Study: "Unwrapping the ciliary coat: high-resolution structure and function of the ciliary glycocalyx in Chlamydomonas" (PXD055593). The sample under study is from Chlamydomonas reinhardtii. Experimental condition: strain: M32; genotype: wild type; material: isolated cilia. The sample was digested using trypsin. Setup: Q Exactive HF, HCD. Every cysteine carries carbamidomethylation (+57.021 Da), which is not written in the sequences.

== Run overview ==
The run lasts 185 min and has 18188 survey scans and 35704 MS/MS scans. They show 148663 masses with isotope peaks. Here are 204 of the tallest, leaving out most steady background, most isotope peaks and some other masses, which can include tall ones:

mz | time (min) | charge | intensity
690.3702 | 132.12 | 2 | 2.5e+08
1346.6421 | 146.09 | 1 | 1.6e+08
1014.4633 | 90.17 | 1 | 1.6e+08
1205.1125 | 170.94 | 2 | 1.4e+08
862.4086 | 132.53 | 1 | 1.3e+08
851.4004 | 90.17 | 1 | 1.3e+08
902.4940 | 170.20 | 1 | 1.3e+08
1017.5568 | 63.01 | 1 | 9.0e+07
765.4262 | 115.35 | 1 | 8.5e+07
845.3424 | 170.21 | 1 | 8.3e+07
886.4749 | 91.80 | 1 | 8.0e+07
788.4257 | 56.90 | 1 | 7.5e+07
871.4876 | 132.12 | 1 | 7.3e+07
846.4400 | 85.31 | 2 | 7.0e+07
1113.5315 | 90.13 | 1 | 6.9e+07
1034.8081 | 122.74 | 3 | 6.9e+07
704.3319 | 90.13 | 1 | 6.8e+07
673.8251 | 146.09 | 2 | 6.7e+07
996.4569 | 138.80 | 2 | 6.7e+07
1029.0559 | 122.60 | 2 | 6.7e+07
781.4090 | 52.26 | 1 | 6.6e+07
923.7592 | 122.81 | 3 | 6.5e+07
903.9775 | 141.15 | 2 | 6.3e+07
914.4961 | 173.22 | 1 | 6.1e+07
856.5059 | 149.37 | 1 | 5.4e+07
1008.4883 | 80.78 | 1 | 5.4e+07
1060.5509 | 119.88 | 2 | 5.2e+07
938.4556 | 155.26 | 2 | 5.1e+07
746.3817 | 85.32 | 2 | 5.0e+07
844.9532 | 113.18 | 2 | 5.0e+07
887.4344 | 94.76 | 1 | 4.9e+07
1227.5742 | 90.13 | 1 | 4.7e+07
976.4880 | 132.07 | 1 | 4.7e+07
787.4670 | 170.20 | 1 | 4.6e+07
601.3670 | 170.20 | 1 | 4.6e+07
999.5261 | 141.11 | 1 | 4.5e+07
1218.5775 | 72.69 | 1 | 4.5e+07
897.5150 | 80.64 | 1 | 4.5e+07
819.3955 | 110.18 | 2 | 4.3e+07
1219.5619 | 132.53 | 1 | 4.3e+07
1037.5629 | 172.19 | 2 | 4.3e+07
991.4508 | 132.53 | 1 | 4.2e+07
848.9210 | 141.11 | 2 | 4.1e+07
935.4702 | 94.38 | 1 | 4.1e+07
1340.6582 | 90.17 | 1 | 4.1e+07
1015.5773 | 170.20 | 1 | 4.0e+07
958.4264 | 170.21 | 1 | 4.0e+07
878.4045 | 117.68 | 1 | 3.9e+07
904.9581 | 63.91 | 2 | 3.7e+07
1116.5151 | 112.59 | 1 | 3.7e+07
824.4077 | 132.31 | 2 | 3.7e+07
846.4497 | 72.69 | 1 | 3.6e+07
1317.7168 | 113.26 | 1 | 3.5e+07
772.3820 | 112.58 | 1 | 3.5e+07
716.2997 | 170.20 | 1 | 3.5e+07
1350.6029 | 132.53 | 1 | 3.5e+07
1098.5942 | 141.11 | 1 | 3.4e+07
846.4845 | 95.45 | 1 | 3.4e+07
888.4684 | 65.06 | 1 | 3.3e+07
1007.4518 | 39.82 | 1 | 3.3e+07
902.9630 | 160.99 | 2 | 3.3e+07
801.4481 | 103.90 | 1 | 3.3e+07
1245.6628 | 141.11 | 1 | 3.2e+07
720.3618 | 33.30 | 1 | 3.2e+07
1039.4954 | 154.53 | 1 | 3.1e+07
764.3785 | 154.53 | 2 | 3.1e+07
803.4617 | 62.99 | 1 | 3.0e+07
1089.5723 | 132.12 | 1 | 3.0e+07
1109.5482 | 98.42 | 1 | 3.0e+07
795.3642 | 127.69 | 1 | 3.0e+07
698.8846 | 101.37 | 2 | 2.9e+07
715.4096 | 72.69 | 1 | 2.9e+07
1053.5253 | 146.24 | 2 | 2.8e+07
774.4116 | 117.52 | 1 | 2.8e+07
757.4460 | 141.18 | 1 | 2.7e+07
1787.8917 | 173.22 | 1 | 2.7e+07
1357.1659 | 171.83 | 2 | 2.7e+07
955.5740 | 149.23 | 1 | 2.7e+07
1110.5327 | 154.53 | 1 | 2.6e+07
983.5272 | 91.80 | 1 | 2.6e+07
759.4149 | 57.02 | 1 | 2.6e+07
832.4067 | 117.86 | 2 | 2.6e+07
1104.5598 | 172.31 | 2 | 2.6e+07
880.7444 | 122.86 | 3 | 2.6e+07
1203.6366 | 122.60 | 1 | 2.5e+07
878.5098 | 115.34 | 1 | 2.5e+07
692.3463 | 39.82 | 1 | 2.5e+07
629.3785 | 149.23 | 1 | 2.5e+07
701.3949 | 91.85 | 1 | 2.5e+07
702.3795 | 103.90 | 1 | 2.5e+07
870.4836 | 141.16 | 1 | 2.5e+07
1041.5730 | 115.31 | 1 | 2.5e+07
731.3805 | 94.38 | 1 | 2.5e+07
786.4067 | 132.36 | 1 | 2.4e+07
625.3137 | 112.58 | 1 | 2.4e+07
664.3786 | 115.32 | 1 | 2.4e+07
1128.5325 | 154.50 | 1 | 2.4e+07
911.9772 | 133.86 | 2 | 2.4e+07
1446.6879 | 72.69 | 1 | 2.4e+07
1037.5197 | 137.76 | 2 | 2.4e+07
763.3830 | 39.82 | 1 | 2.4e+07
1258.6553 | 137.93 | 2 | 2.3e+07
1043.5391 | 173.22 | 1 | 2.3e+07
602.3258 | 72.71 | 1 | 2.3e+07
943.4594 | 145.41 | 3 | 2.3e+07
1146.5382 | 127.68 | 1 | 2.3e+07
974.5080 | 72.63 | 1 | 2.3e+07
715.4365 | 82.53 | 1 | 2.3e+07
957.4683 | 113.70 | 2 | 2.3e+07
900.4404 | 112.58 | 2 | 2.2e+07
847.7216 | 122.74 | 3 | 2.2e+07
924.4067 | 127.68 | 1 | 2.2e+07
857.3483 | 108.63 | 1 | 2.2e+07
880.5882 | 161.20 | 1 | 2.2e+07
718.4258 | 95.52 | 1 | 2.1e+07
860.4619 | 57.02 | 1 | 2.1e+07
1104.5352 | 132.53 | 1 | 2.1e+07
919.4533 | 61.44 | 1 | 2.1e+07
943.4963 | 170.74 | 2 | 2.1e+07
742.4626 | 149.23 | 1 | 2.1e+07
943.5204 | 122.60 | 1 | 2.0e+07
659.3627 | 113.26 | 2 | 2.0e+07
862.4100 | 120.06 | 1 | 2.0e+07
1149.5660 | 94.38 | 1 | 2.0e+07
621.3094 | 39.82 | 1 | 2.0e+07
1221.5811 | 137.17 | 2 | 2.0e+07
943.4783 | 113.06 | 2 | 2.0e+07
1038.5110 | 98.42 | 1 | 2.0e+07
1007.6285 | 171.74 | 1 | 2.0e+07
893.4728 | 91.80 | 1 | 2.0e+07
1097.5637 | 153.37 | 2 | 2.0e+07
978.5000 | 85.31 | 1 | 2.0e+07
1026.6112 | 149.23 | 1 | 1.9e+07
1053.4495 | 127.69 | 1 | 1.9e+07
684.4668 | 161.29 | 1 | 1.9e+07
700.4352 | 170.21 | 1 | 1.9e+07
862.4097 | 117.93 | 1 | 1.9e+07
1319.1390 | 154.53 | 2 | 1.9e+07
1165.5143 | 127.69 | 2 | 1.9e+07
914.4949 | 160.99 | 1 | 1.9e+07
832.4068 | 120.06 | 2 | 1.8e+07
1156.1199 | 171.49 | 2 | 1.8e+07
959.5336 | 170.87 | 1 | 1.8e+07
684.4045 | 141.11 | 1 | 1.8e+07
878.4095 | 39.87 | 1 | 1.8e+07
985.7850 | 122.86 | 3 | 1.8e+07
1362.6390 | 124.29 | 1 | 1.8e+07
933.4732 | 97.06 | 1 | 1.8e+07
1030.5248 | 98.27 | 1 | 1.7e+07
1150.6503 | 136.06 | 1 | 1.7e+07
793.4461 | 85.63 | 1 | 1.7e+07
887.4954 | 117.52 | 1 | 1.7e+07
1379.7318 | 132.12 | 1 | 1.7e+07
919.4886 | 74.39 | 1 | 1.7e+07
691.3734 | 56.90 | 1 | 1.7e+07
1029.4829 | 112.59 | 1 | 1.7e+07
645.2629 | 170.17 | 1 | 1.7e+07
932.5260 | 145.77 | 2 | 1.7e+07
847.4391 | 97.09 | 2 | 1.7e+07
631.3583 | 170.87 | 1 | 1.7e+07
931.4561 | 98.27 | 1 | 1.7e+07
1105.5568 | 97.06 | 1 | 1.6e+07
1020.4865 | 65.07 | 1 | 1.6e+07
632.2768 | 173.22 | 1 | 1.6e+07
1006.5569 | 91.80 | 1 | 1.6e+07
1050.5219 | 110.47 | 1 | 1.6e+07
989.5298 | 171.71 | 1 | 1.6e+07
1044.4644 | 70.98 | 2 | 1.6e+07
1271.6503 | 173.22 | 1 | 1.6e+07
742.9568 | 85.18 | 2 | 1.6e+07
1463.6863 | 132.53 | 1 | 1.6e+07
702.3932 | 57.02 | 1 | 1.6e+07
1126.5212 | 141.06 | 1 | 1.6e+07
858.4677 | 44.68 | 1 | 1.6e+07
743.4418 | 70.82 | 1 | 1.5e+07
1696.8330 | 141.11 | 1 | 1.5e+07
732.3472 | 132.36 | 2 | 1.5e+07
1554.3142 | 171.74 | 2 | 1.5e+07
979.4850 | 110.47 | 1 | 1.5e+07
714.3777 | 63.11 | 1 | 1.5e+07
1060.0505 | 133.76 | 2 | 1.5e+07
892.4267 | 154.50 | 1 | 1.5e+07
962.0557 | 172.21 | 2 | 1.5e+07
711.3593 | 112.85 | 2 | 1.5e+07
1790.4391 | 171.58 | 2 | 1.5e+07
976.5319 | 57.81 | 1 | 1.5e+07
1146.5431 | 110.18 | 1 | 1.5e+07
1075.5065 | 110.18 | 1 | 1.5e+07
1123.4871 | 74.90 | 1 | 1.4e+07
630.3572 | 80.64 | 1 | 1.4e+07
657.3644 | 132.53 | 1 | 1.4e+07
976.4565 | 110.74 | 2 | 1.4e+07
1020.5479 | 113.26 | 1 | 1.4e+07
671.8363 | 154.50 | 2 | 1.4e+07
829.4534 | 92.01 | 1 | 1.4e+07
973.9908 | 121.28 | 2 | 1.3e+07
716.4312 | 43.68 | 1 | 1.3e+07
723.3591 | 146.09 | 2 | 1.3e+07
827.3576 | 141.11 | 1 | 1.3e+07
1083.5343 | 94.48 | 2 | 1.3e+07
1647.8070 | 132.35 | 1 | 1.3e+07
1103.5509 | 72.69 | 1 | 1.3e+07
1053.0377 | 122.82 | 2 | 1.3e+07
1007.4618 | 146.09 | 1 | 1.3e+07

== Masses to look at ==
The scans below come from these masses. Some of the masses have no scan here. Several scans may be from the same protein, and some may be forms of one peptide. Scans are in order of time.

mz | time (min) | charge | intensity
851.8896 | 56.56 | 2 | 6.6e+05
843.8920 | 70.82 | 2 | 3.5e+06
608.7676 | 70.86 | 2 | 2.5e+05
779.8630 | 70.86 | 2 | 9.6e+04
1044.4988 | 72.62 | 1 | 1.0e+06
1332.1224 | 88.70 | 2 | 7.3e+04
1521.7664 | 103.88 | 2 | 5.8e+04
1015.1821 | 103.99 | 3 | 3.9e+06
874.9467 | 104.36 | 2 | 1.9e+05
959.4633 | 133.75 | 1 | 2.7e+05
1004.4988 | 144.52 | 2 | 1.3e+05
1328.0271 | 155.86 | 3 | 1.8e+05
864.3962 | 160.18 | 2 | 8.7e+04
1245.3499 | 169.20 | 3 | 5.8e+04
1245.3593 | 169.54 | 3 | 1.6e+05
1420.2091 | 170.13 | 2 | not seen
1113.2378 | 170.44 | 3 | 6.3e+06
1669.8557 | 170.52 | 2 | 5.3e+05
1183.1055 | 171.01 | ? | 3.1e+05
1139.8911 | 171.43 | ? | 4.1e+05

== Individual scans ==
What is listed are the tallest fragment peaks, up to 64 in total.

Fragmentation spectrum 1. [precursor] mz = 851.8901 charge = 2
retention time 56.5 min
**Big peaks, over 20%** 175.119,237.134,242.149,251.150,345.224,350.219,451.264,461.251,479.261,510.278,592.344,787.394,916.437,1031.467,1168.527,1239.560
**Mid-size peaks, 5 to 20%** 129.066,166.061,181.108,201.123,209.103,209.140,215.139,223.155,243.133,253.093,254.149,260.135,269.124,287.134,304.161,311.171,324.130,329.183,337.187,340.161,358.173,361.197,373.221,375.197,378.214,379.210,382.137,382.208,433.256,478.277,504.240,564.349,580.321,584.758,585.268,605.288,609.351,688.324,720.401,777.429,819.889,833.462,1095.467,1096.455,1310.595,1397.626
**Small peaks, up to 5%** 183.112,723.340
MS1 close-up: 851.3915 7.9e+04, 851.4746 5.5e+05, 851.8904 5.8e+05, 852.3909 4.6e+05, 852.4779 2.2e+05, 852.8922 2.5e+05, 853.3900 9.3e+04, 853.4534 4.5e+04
Fragment assignments: 175.12 = y1+ | 304.16 = y2+ | 375.20 = y3+ | 504.24 = y4+ | 605.29 = y5+ | 1095.47 = y9+ | 129.07 = b2+ | 242.15 = b3+ | 329.18 = b4+ | 723.34 = b8+ | 287.13 = y2-NH3+ | 358.17 = y3-NH3+ | 688.32 = y6-CH4SO+ | 787.39 = y7-CH4SO+ | 916.44 = y8-CH4SO+ | 1031.47 = y9-CH4SO+ | 1168.53 = y10-CH4SO+ | 1239.56 = y11-CH4SO+ | 1310.60 = y12-CH4SO+ | 1397.63 = y13-CH4SO+ | 311.17 = b4-H2O+ | 382.21 = b5-H2O+ | 819.89 = parent-CH4SO++
Candidate peptides: {"GALSAAHDEVM(ox)TEAER": "near certain"}
Source protein: Uncharacterized protein (CHLRE_12g531800v5, A8IVW2)

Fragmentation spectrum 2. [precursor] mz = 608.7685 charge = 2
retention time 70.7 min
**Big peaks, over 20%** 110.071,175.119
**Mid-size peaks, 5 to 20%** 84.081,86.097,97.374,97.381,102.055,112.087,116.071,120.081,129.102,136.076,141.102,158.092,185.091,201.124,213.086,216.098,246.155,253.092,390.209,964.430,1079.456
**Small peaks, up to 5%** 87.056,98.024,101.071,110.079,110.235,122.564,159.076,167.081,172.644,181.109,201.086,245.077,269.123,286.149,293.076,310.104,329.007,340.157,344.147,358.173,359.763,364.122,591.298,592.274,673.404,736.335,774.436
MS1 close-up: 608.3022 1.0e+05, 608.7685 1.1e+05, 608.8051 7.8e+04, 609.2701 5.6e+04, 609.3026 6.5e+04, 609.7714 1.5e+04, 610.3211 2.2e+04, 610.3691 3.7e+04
Fragment assignments: 175.12 = y1+ | 736.34 = y6+ | 964.43 = y8+ | 1079.46 = y9+ | 253.09 = b2+ | 158.09 = y1-NH3+ | 286.15 = y2-H2O+ | 358.17 = y3-NH3+ | 364.12 = b3-H2O+ | 201.09 = internal EA | 245.08 = internal DE | 344.15 = internal DEV | 102.06 = immonium E | 110.07 = immonium H | 112.09 = immonium R-NH3
Candidate peptides: {"HDEVMTEAER": "likely"}
Source protein: Uncharacterized protein (CHLRE_12g531800v5, A8IVW2), if the peptide is right

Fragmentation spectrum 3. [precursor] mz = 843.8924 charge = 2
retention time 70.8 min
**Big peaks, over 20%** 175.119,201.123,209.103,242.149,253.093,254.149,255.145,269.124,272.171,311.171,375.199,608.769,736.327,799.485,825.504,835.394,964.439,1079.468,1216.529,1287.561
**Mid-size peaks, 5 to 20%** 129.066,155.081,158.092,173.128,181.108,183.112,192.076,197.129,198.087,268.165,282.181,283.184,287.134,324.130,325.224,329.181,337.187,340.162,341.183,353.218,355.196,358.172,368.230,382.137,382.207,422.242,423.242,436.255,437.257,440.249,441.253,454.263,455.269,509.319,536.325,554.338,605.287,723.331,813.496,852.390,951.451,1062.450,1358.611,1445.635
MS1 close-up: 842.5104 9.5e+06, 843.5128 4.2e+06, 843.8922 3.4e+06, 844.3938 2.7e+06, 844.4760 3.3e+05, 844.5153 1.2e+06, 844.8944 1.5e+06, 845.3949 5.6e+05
Compared with scan 1, this peptide measures about 16.00 Da lighter. Recurring here: that scan's b2+, b3+, b4+, b8+, y1+, y3+ and y5+. Shifted by that mass: that scan's y9+ to 1079.47.
Fragment assignments: 175.12 = y1+ | 375.20 = y3+ | 605.29 = y5+ | 736.33 = y6+ | 835.39 = y7+ | 964.44 = y8+ | 1079.47 = y9+ | 1216.53 = y10+ | 608.77 = y10++ | 1287.56 = y11+ | 1358.61 = y12+ | 1445.64 = y13+ | 129.07 = b2+ | 242.15 = b3+ | 329.18 = b4+ | 723.33 = b8+ | 852.39 = b9+ | 951.45 = b10+ | 158.09 = y1-NH3+ | 287.13 = y2-NH3+ | 358.17 = y3-NH3+ | 1062.45 = y9-NH3+ | 311.17 = b4-H2O+ | 382.21 = b5-H2O+ | 173.13 = internal LS-CO | 181.11 = internal AH-CO | 183.11 = internal LS-H2O | 201.12 = internal LS | 209.10 = internal AH | 253.09 = internal HD | 324.13 = internal AHD | 382.14 = internal HDE
Candidate peptides: {"GALSAAHDEVMTEAER": "near certain"}
Source protein: Uncharacterized protein (CHLRE_12g531800v5, A8IVW2)

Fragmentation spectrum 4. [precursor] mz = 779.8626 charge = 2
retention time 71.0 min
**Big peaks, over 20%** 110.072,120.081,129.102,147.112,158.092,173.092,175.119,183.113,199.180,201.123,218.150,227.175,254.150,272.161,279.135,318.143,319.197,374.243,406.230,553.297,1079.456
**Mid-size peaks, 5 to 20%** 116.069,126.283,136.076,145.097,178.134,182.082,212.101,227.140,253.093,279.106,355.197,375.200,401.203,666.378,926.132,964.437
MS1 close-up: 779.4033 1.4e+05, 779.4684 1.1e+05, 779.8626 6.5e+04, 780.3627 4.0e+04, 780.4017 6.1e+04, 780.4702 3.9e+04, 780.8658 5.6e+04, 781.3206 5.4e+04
Relative to scan 3, this peptide measures about 128.06 Da lighter. Recurring here: that scan's y1+, y3+, y8+ and y9+. Shifted by that mass: that scan's b4+ to 201.12 (b2+ here).
Fragment assignments: 175.12 = y1+ | 375.20 = y3+ | 964.44 = y8+ | 1079.46 = y9+ | 201.12 = b2+ | 272.16 = b3+ | 158.09 = y1-NH3+ | 183.11 = b2-H2O+ | 254.15 = b3-H2O+ | 110.07 = immonium H
Candidate peptides: {"LSAAHDEVMTEAER": "very likely"}
Source protein: Uncharacterized protein (CHLRE_12g531800v5, A8IVW2)

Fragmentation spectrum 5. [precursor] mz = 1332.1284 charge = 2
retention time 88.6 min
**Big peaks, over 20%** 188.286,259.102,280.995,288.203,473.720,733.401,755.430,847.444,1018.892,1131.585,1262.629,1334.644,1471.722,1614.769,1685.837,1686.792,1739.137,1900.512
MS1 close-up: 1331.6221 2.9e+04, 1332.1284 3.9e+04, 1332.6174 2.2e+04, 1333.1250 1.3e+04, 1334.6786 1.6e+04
Fragment assignments: 288.20 = y2+ | 733.40 = y6+ | 847.44 = y7+ | 1131.59 = y10+ | 1262.63 = y11+ | 1614.77 = y15+ | 1685.84 = y16+ | 259.10 = b3+
Candidate peptides: {"SGNVSTSSEQAGSHAMGQVNPNAYLR with an M+1 precursor": "very likely"}
Source protein: Uncharacterized protein (CHLRE_12g531800v5, A8IVW2)

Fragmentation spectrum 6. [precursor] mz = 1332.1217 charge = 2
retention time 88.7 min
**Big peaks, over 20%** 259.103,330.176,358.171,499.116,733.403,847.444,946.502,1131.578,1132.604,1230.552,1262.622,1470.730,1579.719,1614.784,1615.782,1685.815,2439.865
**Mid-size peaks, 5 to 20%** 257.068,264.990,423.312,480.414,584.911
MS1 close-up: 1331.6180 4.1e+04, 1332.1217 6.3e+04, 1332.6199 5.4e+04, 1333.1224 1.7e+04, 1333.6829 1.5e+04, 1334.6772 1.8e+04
Fragment assignments: 733.40 = y6+ | 847.44 = y7+ | 946.50 = y8+ | 1131.58 = y10+ | 1262.62 = y11+ | 1470.73 = y13+ | 1614.78 = y15+ | 1685.82 = y16+ | 259.10 = b3+ | 358.17 = b4+ | 330.18 = a4+ | 1615.78 = y15+ M+1
Candidate peptides: {"SGNVSTSSEQAGSHAMGQVNPNAYLR with an M+1 precursor": "very likely"}
Source protein: Uncharacterized protein (CHLRE_12g531800v5, A8IVW2)

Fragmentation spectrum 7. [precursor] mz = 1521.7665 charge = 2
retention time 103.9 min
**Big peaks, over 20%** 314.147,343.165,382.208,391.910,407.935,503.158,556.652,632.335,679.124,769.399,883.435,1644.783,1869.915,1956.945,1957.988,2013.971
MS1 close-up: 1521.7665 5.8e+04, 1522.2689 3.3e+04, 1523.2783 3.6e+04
Fragment assignments: 632.34 = y5+ | 769.40 = y6+ | 883.44 = y7+ | 1869.92 = y17+ | 1956.95 = y18+ | 2013.97 = y19+ | 314.15 = internal GGQA
Candidate peptides: {"LIGGQASTTSLGSPGAGTSQFQINHENTLR": "toss-up"}
Source protein: Uncharacterized protein (CHLRE_12g531800v5, A8IVW2), if the peptide is right

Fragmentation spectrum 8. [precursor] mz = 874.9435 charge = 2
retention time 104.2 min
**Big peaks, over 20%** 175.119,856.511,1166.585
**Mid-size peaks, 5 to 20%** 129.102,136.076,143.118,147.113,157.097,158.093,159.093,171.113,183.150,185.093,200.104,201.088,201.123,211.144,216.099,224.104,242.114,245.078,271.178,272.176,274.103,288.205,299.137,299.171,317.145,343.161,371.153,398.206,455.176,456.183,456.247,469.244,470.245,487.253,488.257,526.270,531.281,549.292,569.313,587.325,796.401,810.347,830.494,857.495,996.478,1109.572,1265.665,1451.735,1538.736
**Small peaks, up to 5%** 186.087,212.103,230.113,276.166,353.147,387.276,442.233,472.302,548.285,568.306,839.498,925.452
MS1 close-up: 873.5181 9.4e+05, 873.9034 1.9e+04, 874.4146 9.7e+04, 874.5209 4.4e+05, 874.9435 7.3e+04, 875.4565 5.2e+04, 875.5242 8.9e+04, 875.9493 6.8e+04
Fragment assignments: 175.12 = y1+ | 276.17 = y2+ | 526.27 = y4+ | 796.40 = y7+ | 925.45 = y8+ | 996.48 = y9+ | 1109.57 = y10+ | 1166.59 = y11+ | 1265.67 = y12+ | 1451.74 = y14+ | 1538.74 = y15+ | 211.14 = b2+ | 158.09 = y1-NH3+ | 183.15 = a2+ | 224.10 = internal PSG-H2O | 242.11 = internal PSG | 274.10 = internal SGE | 343.16 = internal GEVG | 136.08 = immonium Y
Candidate peptides: {"LPSGEVGLAEAQASYTR": "near certain"}
Source protein: Uncharacterized protein (CHLRE_12g531800v5, A8IVW2)

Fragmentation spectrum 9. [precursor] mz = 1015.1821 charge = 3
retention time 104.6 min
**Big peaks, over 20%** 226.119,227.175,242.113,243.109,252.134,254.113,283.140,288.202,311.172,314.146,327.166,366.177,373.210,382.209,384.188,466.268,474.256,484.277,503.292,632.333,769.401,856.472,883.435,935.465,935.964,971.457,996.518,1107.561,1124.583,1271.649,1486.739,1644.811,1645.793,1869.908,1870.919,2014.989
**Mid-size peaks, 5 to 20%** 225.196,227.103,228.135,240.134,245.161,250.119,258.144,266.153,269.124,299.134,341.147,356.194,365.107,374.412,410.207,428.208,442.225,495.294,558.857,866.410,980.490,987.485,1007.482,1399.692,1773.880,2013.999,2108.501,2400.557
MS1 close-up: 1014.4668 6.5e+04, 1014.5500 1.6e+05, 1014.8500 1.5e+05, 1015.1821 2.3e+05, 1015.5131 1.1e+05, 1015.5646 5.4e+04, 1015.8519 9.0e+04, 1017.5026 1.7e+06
Fragment assignments: 288.20 = y2+ | 503.29 = y4+ | 632.33 = y5+ | 769.40 = y6+ | 883.44 = y7+ | 442.23 = y7++ | 996.52 = y8+ | 1124.58 = y9+ | 1271.65 = y10+ | 1399.69 = y11+ | 1486.74 = y12+ | 1644.81 = y14+ | 1869.91 = y17+ | 935.47 = y17++ | 2014.00 = y19+ | 1007.48 = y19++ | 1107.56 = y21++ | 227.18 = b2+ | 866.41 = y7-NH3+ | 226.12 = internal PGA | 228.14 = internal IGG | 240.13 = internal SLG-H2O | 242.11 = internal GSP | 243.11 = internal GGQ | 258.14 = internal SLG | 283.14 = internal PGAG | 299.13 = internal GSPG | 314.15 = internal GGQA | 356.19 = internal QIN | 384.19 = internal PGAGT | 935.96 = y17++ M+1 | 1870.92 = y17+ M+1 | 2014.99 = y19+ M+1
Candidate peptides: {"LIGGQASTTSLGSPGAGTSQFQINHENTLR with an M+1 precursor": "very likely"}
Source protein: Uncharacterized protein (CHLRE_12g531800v5, A8IVW2)

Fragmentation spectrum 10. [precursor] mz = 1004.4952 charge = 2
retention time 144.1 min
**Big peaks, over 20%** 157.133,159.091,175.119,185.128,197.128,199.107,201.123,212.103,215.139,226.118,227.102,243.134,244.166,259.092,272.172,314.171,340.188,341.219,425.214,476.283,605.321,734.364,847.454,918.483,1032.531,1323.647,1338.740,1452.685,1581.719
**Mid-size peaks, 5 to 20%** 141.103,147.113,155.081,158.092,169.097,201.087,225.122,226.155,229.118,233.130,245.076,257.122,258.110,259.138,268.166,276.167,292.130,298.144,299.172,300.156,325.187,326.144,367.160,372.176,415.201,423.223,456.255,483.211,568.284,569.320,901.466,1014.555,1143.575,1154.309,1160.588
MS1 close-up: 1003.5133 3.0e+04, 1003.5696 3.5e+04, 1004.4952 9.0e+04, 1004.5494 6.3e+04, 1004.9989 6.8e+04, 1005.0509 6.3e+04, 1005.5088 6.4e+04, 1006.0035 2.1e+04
Fragment assignments: 175.12 = y1+ | 276.17 = y2+ | 476.28 = y4+ | 605.32 = y5+ | 734.36 = y6+ | 847.45 = y7+ | 918.48 = y8+ | 1032.53 = y9+ | 1160.59 = y10+ | 1323.65 = y11+ | 1452.69 = y12+ | 1581.72 = y13+ | 185.13 = b2+ | 314.17 = b3+ | 158.09 = y1-NH3+ | 259.14 = y2-NH3+ | 901.47 = y8-NH3+ | 1143.58 = y10-NH3+ | 157.13 = a2+ | 299.17 = internal NAI | 372.18 = internal EIE
Candidate peptides: {"ALEIEEYQNAIEETVTR": "near certain"}
Source protein: Uncharacterized protein (CHLRE_12g531800v5, A8IVW2)

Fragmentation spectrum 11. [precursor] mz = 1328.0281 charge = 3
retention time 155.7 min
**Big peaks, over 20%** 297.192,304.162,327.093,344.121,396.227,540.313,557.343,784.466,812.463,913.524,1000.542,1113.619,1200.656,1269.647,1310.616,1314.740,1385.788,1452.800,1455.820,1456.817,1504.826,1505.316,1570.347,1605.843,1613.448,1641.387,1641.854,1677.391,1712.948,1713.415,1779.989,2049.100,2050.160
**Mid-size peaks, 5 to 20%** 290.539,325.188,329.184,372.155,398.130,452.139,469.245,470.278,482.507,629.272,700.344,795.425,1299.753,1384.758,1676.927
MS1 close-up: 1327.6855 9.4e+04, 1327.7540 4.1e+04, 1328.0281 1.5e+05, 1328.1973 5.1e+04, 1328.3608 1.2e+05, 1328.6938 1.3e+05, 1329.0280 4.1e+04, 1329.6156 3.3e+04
Fragment assignments: 557.34 = y5+ | 812.46 = y8+ | 913.52 = y9+ | 1000.54 = y10+ | 1113.62 = y11+ | 1200.66 = y12+ | 1384.76 = y14+ | 1455.82 = y15+ | 1779.99 = y19+ | 2049.10 = y22+ | 1504.83 = y30++ | 1570.35 = y31++ | 1605.84 = y32++ | 1641.39 = y33++ | 329.18 = b3+ | 540.31 = y5-NH3+ | 795.43 = y8-NH3+ | 1452.80 = y29-NH3++ | 325.19 = internal PGGI | 344.12 = internal NND | 372.16 = internal NDAA | 396.23 = internal PGGIA | 1456.82 = y15+ M+1 | 1505.32 = y30++ M+1
Candidate peptides: {"TLNNDAAAAMSQYNTRPLPATPGGIAALSISTPASPLTAR with an M+1 precursor": "likely", "TLNNDAAAAMSQYN(deam)TRPLPATPGGIAALSISTPASPLTAR": "long shot", "TLNN(deam)DAAAAMSQYNTRPLPATPGGIAALSISTPASPLTAR": "long shot"}
Either deamidation, or the instrument picked a heavier isotope.
Source protein: Uncharacterized protein (CHLRE_12g531800v5, A8IVW2)

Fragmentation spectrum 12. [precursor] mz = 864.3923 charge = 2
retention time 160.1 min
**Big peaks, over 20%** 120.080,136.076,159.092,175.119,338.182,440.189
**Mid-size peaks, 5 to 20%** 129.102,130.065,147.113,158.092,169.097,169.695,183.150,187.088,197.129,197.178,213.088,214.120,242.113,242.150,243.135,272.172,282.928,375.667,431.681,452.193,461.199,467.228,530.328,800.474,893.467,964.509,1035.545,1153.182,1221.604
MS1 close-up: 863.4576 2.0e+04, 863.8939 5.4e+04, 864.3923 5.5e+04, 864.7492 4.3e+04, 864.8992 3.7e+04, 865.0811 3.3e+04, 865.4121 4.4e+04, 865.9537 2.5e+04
Fragment assignments: 175.12 = y1+ | 338.18 = y2+ | 467.23 = y3+ | 893.47 = y7+ | 964.51 = y8+ | 1035.55 = y9+ | 1221.60 = y11+ | 158.09 = y1-NH3+ | 214.12 = internal AAA | 243.14 = internal LE | 136.08 = immonium Y | 159.09 = immonium W
Candidate peptides: {"DGWM(ox)GEAAALLEEYR with an M+1 precursor": "near certain"}
Source protein: Uncharacterized protein (CHLRE_12g531800v5, A8IVW2)

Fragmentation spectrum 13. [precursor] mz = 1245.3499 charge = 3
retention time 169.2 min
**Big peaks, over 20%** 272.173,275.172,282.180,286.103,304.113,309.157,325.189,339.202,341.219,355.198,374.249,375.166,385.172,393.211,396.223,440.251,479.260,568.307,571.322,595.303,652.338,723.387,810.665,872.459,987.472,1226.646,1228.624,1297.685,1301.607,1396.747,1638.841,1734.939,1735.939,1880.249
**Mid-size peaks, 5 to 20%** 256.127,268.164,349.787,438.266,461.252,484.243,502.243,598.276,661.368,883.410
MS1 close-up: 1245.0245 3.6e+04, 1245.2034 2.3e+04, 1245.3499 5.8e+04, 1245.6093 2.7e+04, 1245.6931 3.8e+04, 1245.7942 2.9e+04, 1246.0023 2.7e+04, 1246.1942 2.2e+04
Fragment assignments: 661.37 = y7+ | 872.46 = y9+ | 1226.65 = y13+ | 1297.69 = y14+ | 1396.75 = y15+ | 1735.94 = y18+ | 268.16 = internal GLP | 282.18 = internal PIA | 325.19 = internal PQV | 339.20 = internal IPQ | 355.20 = internal VAPS | 396.22 = internal PQVA | 440.25 = internal PALSA | 568.31 = internal PALSAQ | 652.34 = internal PQVAQQ
Candidate peptides: {"VDIPQVAQQPIAGLPALSAQPQ(deam)IVAPSAVPNGSLAASR with an M+1 precursor": "long shot", "VDIPQVAQQPIAGLPALSAQPQIVAPSAVPNGSLAASR with an M+2 precursor": "long shot", "VDIPQVAQ(deam)QPIAGLPALSAQPQIVAPSAVPNGSLAASR with an M+1 precursor": "long shot", "VDIPQ(deam)VAQQPIAGLPALSAQPQIVAPSAVPNGSLAASR with an M+1 precursor": "long shot"}
Either deamidation, or the instrument picked a heavier isotope.
Source protein: Uncharacterized protein (CHLRE_12g531800v5, A8IVW2), if the peptide is right

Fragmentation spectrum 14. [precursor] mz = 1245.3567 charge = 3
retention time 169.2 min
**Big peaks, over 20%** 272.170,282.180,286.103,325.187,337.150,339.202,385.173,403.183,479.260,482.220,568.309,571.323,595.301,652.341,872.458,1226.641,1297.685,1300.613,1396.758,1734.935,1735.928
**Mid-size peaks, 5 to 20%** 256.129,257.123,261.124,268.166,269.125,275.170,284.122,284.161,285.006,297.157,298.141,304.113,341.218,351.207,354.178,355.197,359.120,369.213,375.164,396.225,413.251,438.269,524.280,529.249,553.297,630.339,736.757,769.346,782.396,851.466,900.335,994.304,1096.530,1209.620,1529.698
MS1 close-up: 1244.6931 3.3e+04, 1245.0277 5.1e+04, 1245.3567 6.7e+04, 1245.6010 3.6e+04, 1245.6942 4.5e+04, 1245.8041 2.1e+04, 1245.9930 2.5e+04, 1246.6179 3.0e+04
Fragment assignments: 872.46 = y9+ | 1226.64 = y13+ | 1297.69 = y14+ | 1396.76 = y15+ | 1734.94 = y18+ | 553.30 = b5+ | 851.47 = b8+ | 1209.62 = y13-NH3+ | 256.13 = internal APS | 268.17 = internal GLP | 269.13 = internal PNG | 282.18 = internal PIA | 297.16 = internal AQP | 325.19 = internal PQV | 339.20 = internal IPQ | 341.22 = internal QIV | 354.18 = internal QQP | 355.20 = internal VAPS | 369.21 = internal PALS | 396.23 = internal PQVA | 438.27 = internal IPQV | 524.28 = internal PQVAQ | 568.31 = internal PALSAQ | 652.34 = internal PQVAQQ | 1735.93 = y18+ M+1
Candidate peptides: {"VDIPQVAQQPIAGLPALSAQPQIVAPSAVPNGSLAASR with an M+2 precursor": "toss-up", "VDIPQVAQQPIAGLPALSAQPQ(deam)IVAPSAVPNGSLAASR with an M+1 precursor": "long shot"}
Either deamidation, or the instrument picked a heavier isotope.
Source protein: Uncharacterized protein (CHLRE_12g531800v5, A8IVW2), if the peptide is right

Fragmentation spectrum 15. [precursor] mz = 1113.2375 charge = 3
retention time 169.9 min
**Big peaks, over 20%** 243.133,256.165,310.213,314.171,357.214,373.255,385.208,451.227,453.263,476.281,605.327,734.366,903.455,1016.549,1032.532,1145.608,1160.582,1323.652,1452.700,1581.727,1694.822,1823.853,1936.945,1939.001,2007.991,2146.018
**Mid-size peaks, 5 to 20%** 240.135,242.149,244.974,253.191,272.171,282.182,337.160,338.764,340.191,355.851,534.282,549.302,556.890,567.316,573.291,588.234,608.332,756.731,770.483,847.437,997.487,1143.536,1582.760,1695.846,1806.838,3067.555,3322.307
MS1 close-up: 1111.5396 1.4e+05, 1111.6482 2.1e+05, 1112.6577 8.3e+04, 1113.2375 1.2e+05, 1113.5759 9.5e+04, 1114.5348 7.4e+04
Fragment assignments: 476.28 = y4+ | 605.33 = y5+ | 734.37 = y6+ | 847.44 = y7+ | 1032.53 = y9+ | 1160.58 = y10+ | 1323.65 = y11+ | 1452.70 = y12+ | 1581.73 = y13+ | 1694.82 = y14+ | 1823.85 = y15+ | 1936.95 = y16+ | 2007.99 = y17+ | 256.17 = b3+ | 385.21 = b4+ | 451.23 = y8-NH3++ | 1806.84 = y15-NH3+ | 357.21 = a4+ | 242.15 = internal LQ | 243.13 = internal EL | 310.21 = internal LPV | 314.17 = internal LAE | 337.16 = internal QHA | 567.32 = internal PVLQE
Candidate peptides: {"ALAELPVLQEQHALEIEEYQNAIEETVTR with an M+1 precursor": "likely", "ALAELPVLQEQ(deam)HALEIEEYQNAIEETVTR": "long shot", "ALAELPVLQ(deam)EQHALEIEEYQNAIEETVTR": "long shot"}
Either deamidation, or the instrument picked a heavier isotope.
Source protein: Uncharacterized protein (CHLRE_12g531800v5, A8IVW2)

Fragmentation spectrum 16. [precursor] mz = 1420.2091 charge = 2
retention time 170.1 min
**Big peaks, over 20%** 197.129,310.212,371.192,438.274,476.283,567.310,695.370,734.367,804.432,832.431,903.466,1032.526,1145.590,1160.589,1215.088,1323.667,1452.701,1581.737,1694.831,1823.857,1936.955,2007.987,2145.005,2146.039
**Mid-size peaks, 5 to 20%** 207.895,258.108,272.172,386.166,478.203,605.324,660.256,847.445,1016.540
Relative to scan 10, the neutral mass is about 831.43 Da heavier. Recurring here: scan 10's y5+, y6+, y7+, y9+, y10+, y11+, y12+ and y13+. Moved by the same mass: that scan's b2+ to 1016.54 (b9+ here), b3+ to 1145.59 (b10+ here).
Fragment assignments: 476.28 = y4+ | 605.32 = y5+ | 734.37 = y6+ | 847.45 = y7+ | 1032.53 = y9+ | 1160.59 = y10+ | 1323.67 = y11+ | 1452.70 = y12+ | 1581.74 = y13+ | 1694.83 = y14+ | 1823.86 = y15+ | 1936.96 = y16+ | 2007.99 = y17+ | 2145.01 = y18+ | 197.13 = b2+ | 310.21 = b3+ | 438.27 = b4+ | 567.31 = b5+ | 695.37 = b6+ | 832.43 = b7+ | 903.47 = b8+ | 1016.54 = b9+ | 1145.59 = b10+ | 804.43 = a7+ | 258.11 = internal QE | 371.19 = internal LQE | 386.17 = internal QEQ
Candidate peptides: {"PVLQEQHALEIEEYQNAIEETVTR": "near certain"}
Source protein: Uncharacterized protein (CHLRE_12g531800v5, A8IVW2)

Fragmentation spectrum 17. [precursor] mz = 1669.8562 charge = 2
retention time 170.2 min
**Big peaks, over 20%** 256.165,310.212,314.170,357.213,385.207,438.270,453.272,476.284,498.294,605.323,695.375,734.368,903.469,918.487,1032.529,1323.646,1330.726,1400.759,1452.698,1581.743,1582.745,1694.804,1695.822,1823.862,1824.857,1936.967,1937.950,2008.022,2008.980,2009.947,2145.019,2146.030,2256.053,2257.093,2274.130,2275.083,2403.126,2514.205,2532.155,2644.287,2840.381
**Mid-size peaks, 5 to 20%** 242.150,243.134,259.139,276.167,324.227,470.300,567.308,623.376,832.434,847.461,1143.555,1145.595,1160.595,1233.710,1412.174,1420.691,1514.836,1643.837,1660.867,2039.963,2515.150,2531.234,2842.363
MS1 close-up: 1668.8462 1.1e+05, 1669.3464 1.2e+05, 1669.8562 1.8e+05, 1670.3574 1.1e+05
Fragment assignments: 276.17 = y2+ | 476.28 = y4+ | 605.32 = y5+ | 734.37 = y6+ | 847.46 = y7+ | 918.49 = y8+ | 1032.53 = y9+ | 1160.60 = y10+ | 1323.65 = y11+ | 1452.70 = y12+ | 1581.74 = y13+ | 1694.80 = y14+ | 1823.86 = y15+ | 1936.97 = y16+ | 2008.02 = y17+ | 2145.02 = y18+ | 2274.13 = y19+ | 2403.13 = y20+ | 2531.23 = y21+ | 2644.29 = y22+ | 2840.38 = y24+ | 1420.69 = y24++ | 256.17 = b3+ | 385.21 = b4+ | 498.29 = b5+ | 1330.73 = b12+ | 1514.84 = b14+ | 1643.84 = b15+ | 259.14 = y2-NH3+ | 1143.56 = y10-NH3+ | 2256.05 = y19-H2O+ | 2257.09 = y19-NH3+ | 2514.21 = y21-NH3+ | 1412.17 = y24-NH3++ | 357.21 = a4+ | 470.30 = a5+ | 242.15 = internal LQ | 243.13 = internal EL | 310.21 = internal LPV | 314.17 = internal LAE | 438.27 = internal PVLQ | 1582.75 = y13+ M+1 | 1695.82 = y14+ M+1 | 1824.86 = y15+ M+1 | 2146.03 = y18+ M+1
Candidate peptides: {"ALAELPVLQEQ(deam)HALEIEEYQNAIEETVTR with an M+1 precursor": "likely", "ALAELPVLQ(deam)EQHALEIEEYQNAIEETVTR with an M+1 precursor": "long shot"}
Source protein: Uncharacterized protein (CHLRE_12g531800v5, A8IVW2)

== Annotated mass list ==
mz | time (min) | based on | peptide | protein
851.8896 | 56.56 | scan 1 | GALSAAHDEVM(ox)TEAER | Uncharacterized protein (A8IVW2)
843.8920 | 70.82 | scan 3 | GALSAAHDEVMTEAER | Uncharacterized protein (A8IVW2)
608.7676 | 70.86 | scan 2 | HDEVMTEAER (uncertain) | Uncharacterized protein (A8IVW2), if the peptide is right
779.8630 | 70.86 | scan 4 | LSAAHDEVMTEAER | Uncharacterized protein (A8IVW2)
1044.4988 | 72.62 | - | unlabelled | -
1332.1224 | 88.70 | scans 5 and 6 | SGNVSTSSEQAGSHAMGQVNPNAYLR with an M+1 precursor | Uncharacterized protein (A8IVW2)
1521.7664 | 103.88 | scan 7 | LIGGQASTTSLGSPGAGTSQFQINHENTLR (uncertain) | Uncharacterized protein (A8IVW2), if the peptide is right
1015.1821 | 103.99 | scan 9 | LIGGQASTTSLGSPGAGTSQFQINHENTLR with an M+1 precursor | Uncharacterized protein (A8IVW2)
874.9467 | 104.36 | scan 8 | LPSGEVGLAEAQASYTR | Uncharacterized protein (A8IVW2)
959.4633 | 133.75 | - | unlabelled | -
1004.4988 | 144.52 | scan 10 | ALEIEEYQNAIEETVTR | Uncharacterized protein (A8IVW2)
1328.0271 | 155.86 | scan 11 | TLNNDAAAAMSQYNTRPLPATPGGIAALSISTPASPLTAR with an M+1 precursor (uncertain) | Uncharacterized protein (A8IVW2)
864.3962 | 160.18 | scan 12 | DGWM(ox)GEAAALLEEYR with an M+1 precursor | Uncharacterized protein (A8IVW2)
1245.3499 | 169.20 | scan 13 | VDIPQVAQQPIAGLPALSAQPQ(deam)IVAPSAVPNGSLAASR with an M+1 precursor (only a guess) | Uncharacterized protein (A8IVW2), if the peptide is right
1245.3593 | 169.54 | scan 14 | VDIPQVAQQPIAGLPALSAQPQIVAPSAVPNGSLAASR with an M+2 precursor (only a guess) | Uncharacterized protein (A8IVW2), if the peptide is right
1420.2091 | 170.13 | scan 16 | PVLQEQHALEIEEYQNAIEETVTR | Uncharacterized protein (A8IVW2)
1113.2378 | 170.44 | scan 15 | ALAELPVLQEQHALEIEEYQNAIEETVTR with an M+1 precursor (uncertain) | Uncharacterized protein (A8IVW2)
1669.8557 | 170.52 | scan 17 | ALAELPVLQEQ(deam)HALEIEEYQNAIEETVTR with an M+1 precursor (uncertain) | Uncharacterized protein (A8IVW2)
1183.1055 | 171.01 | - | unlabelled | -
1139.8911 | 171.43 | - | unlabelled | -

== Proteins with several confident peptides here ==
- Scans 1, 3, 4, 5, 6, 8, 9, 10, 11, 12, 15, 16 and 17: 10 peptides of Uncharacterized protein (CHLRE_12g531800v5, A8IVW2). These scans cover residues 14-43, 67-95, 169-234, 318-333, 361-377 and 472-486 of its 507 residues. Scans 2, 7, 13 and 14 may belong here too.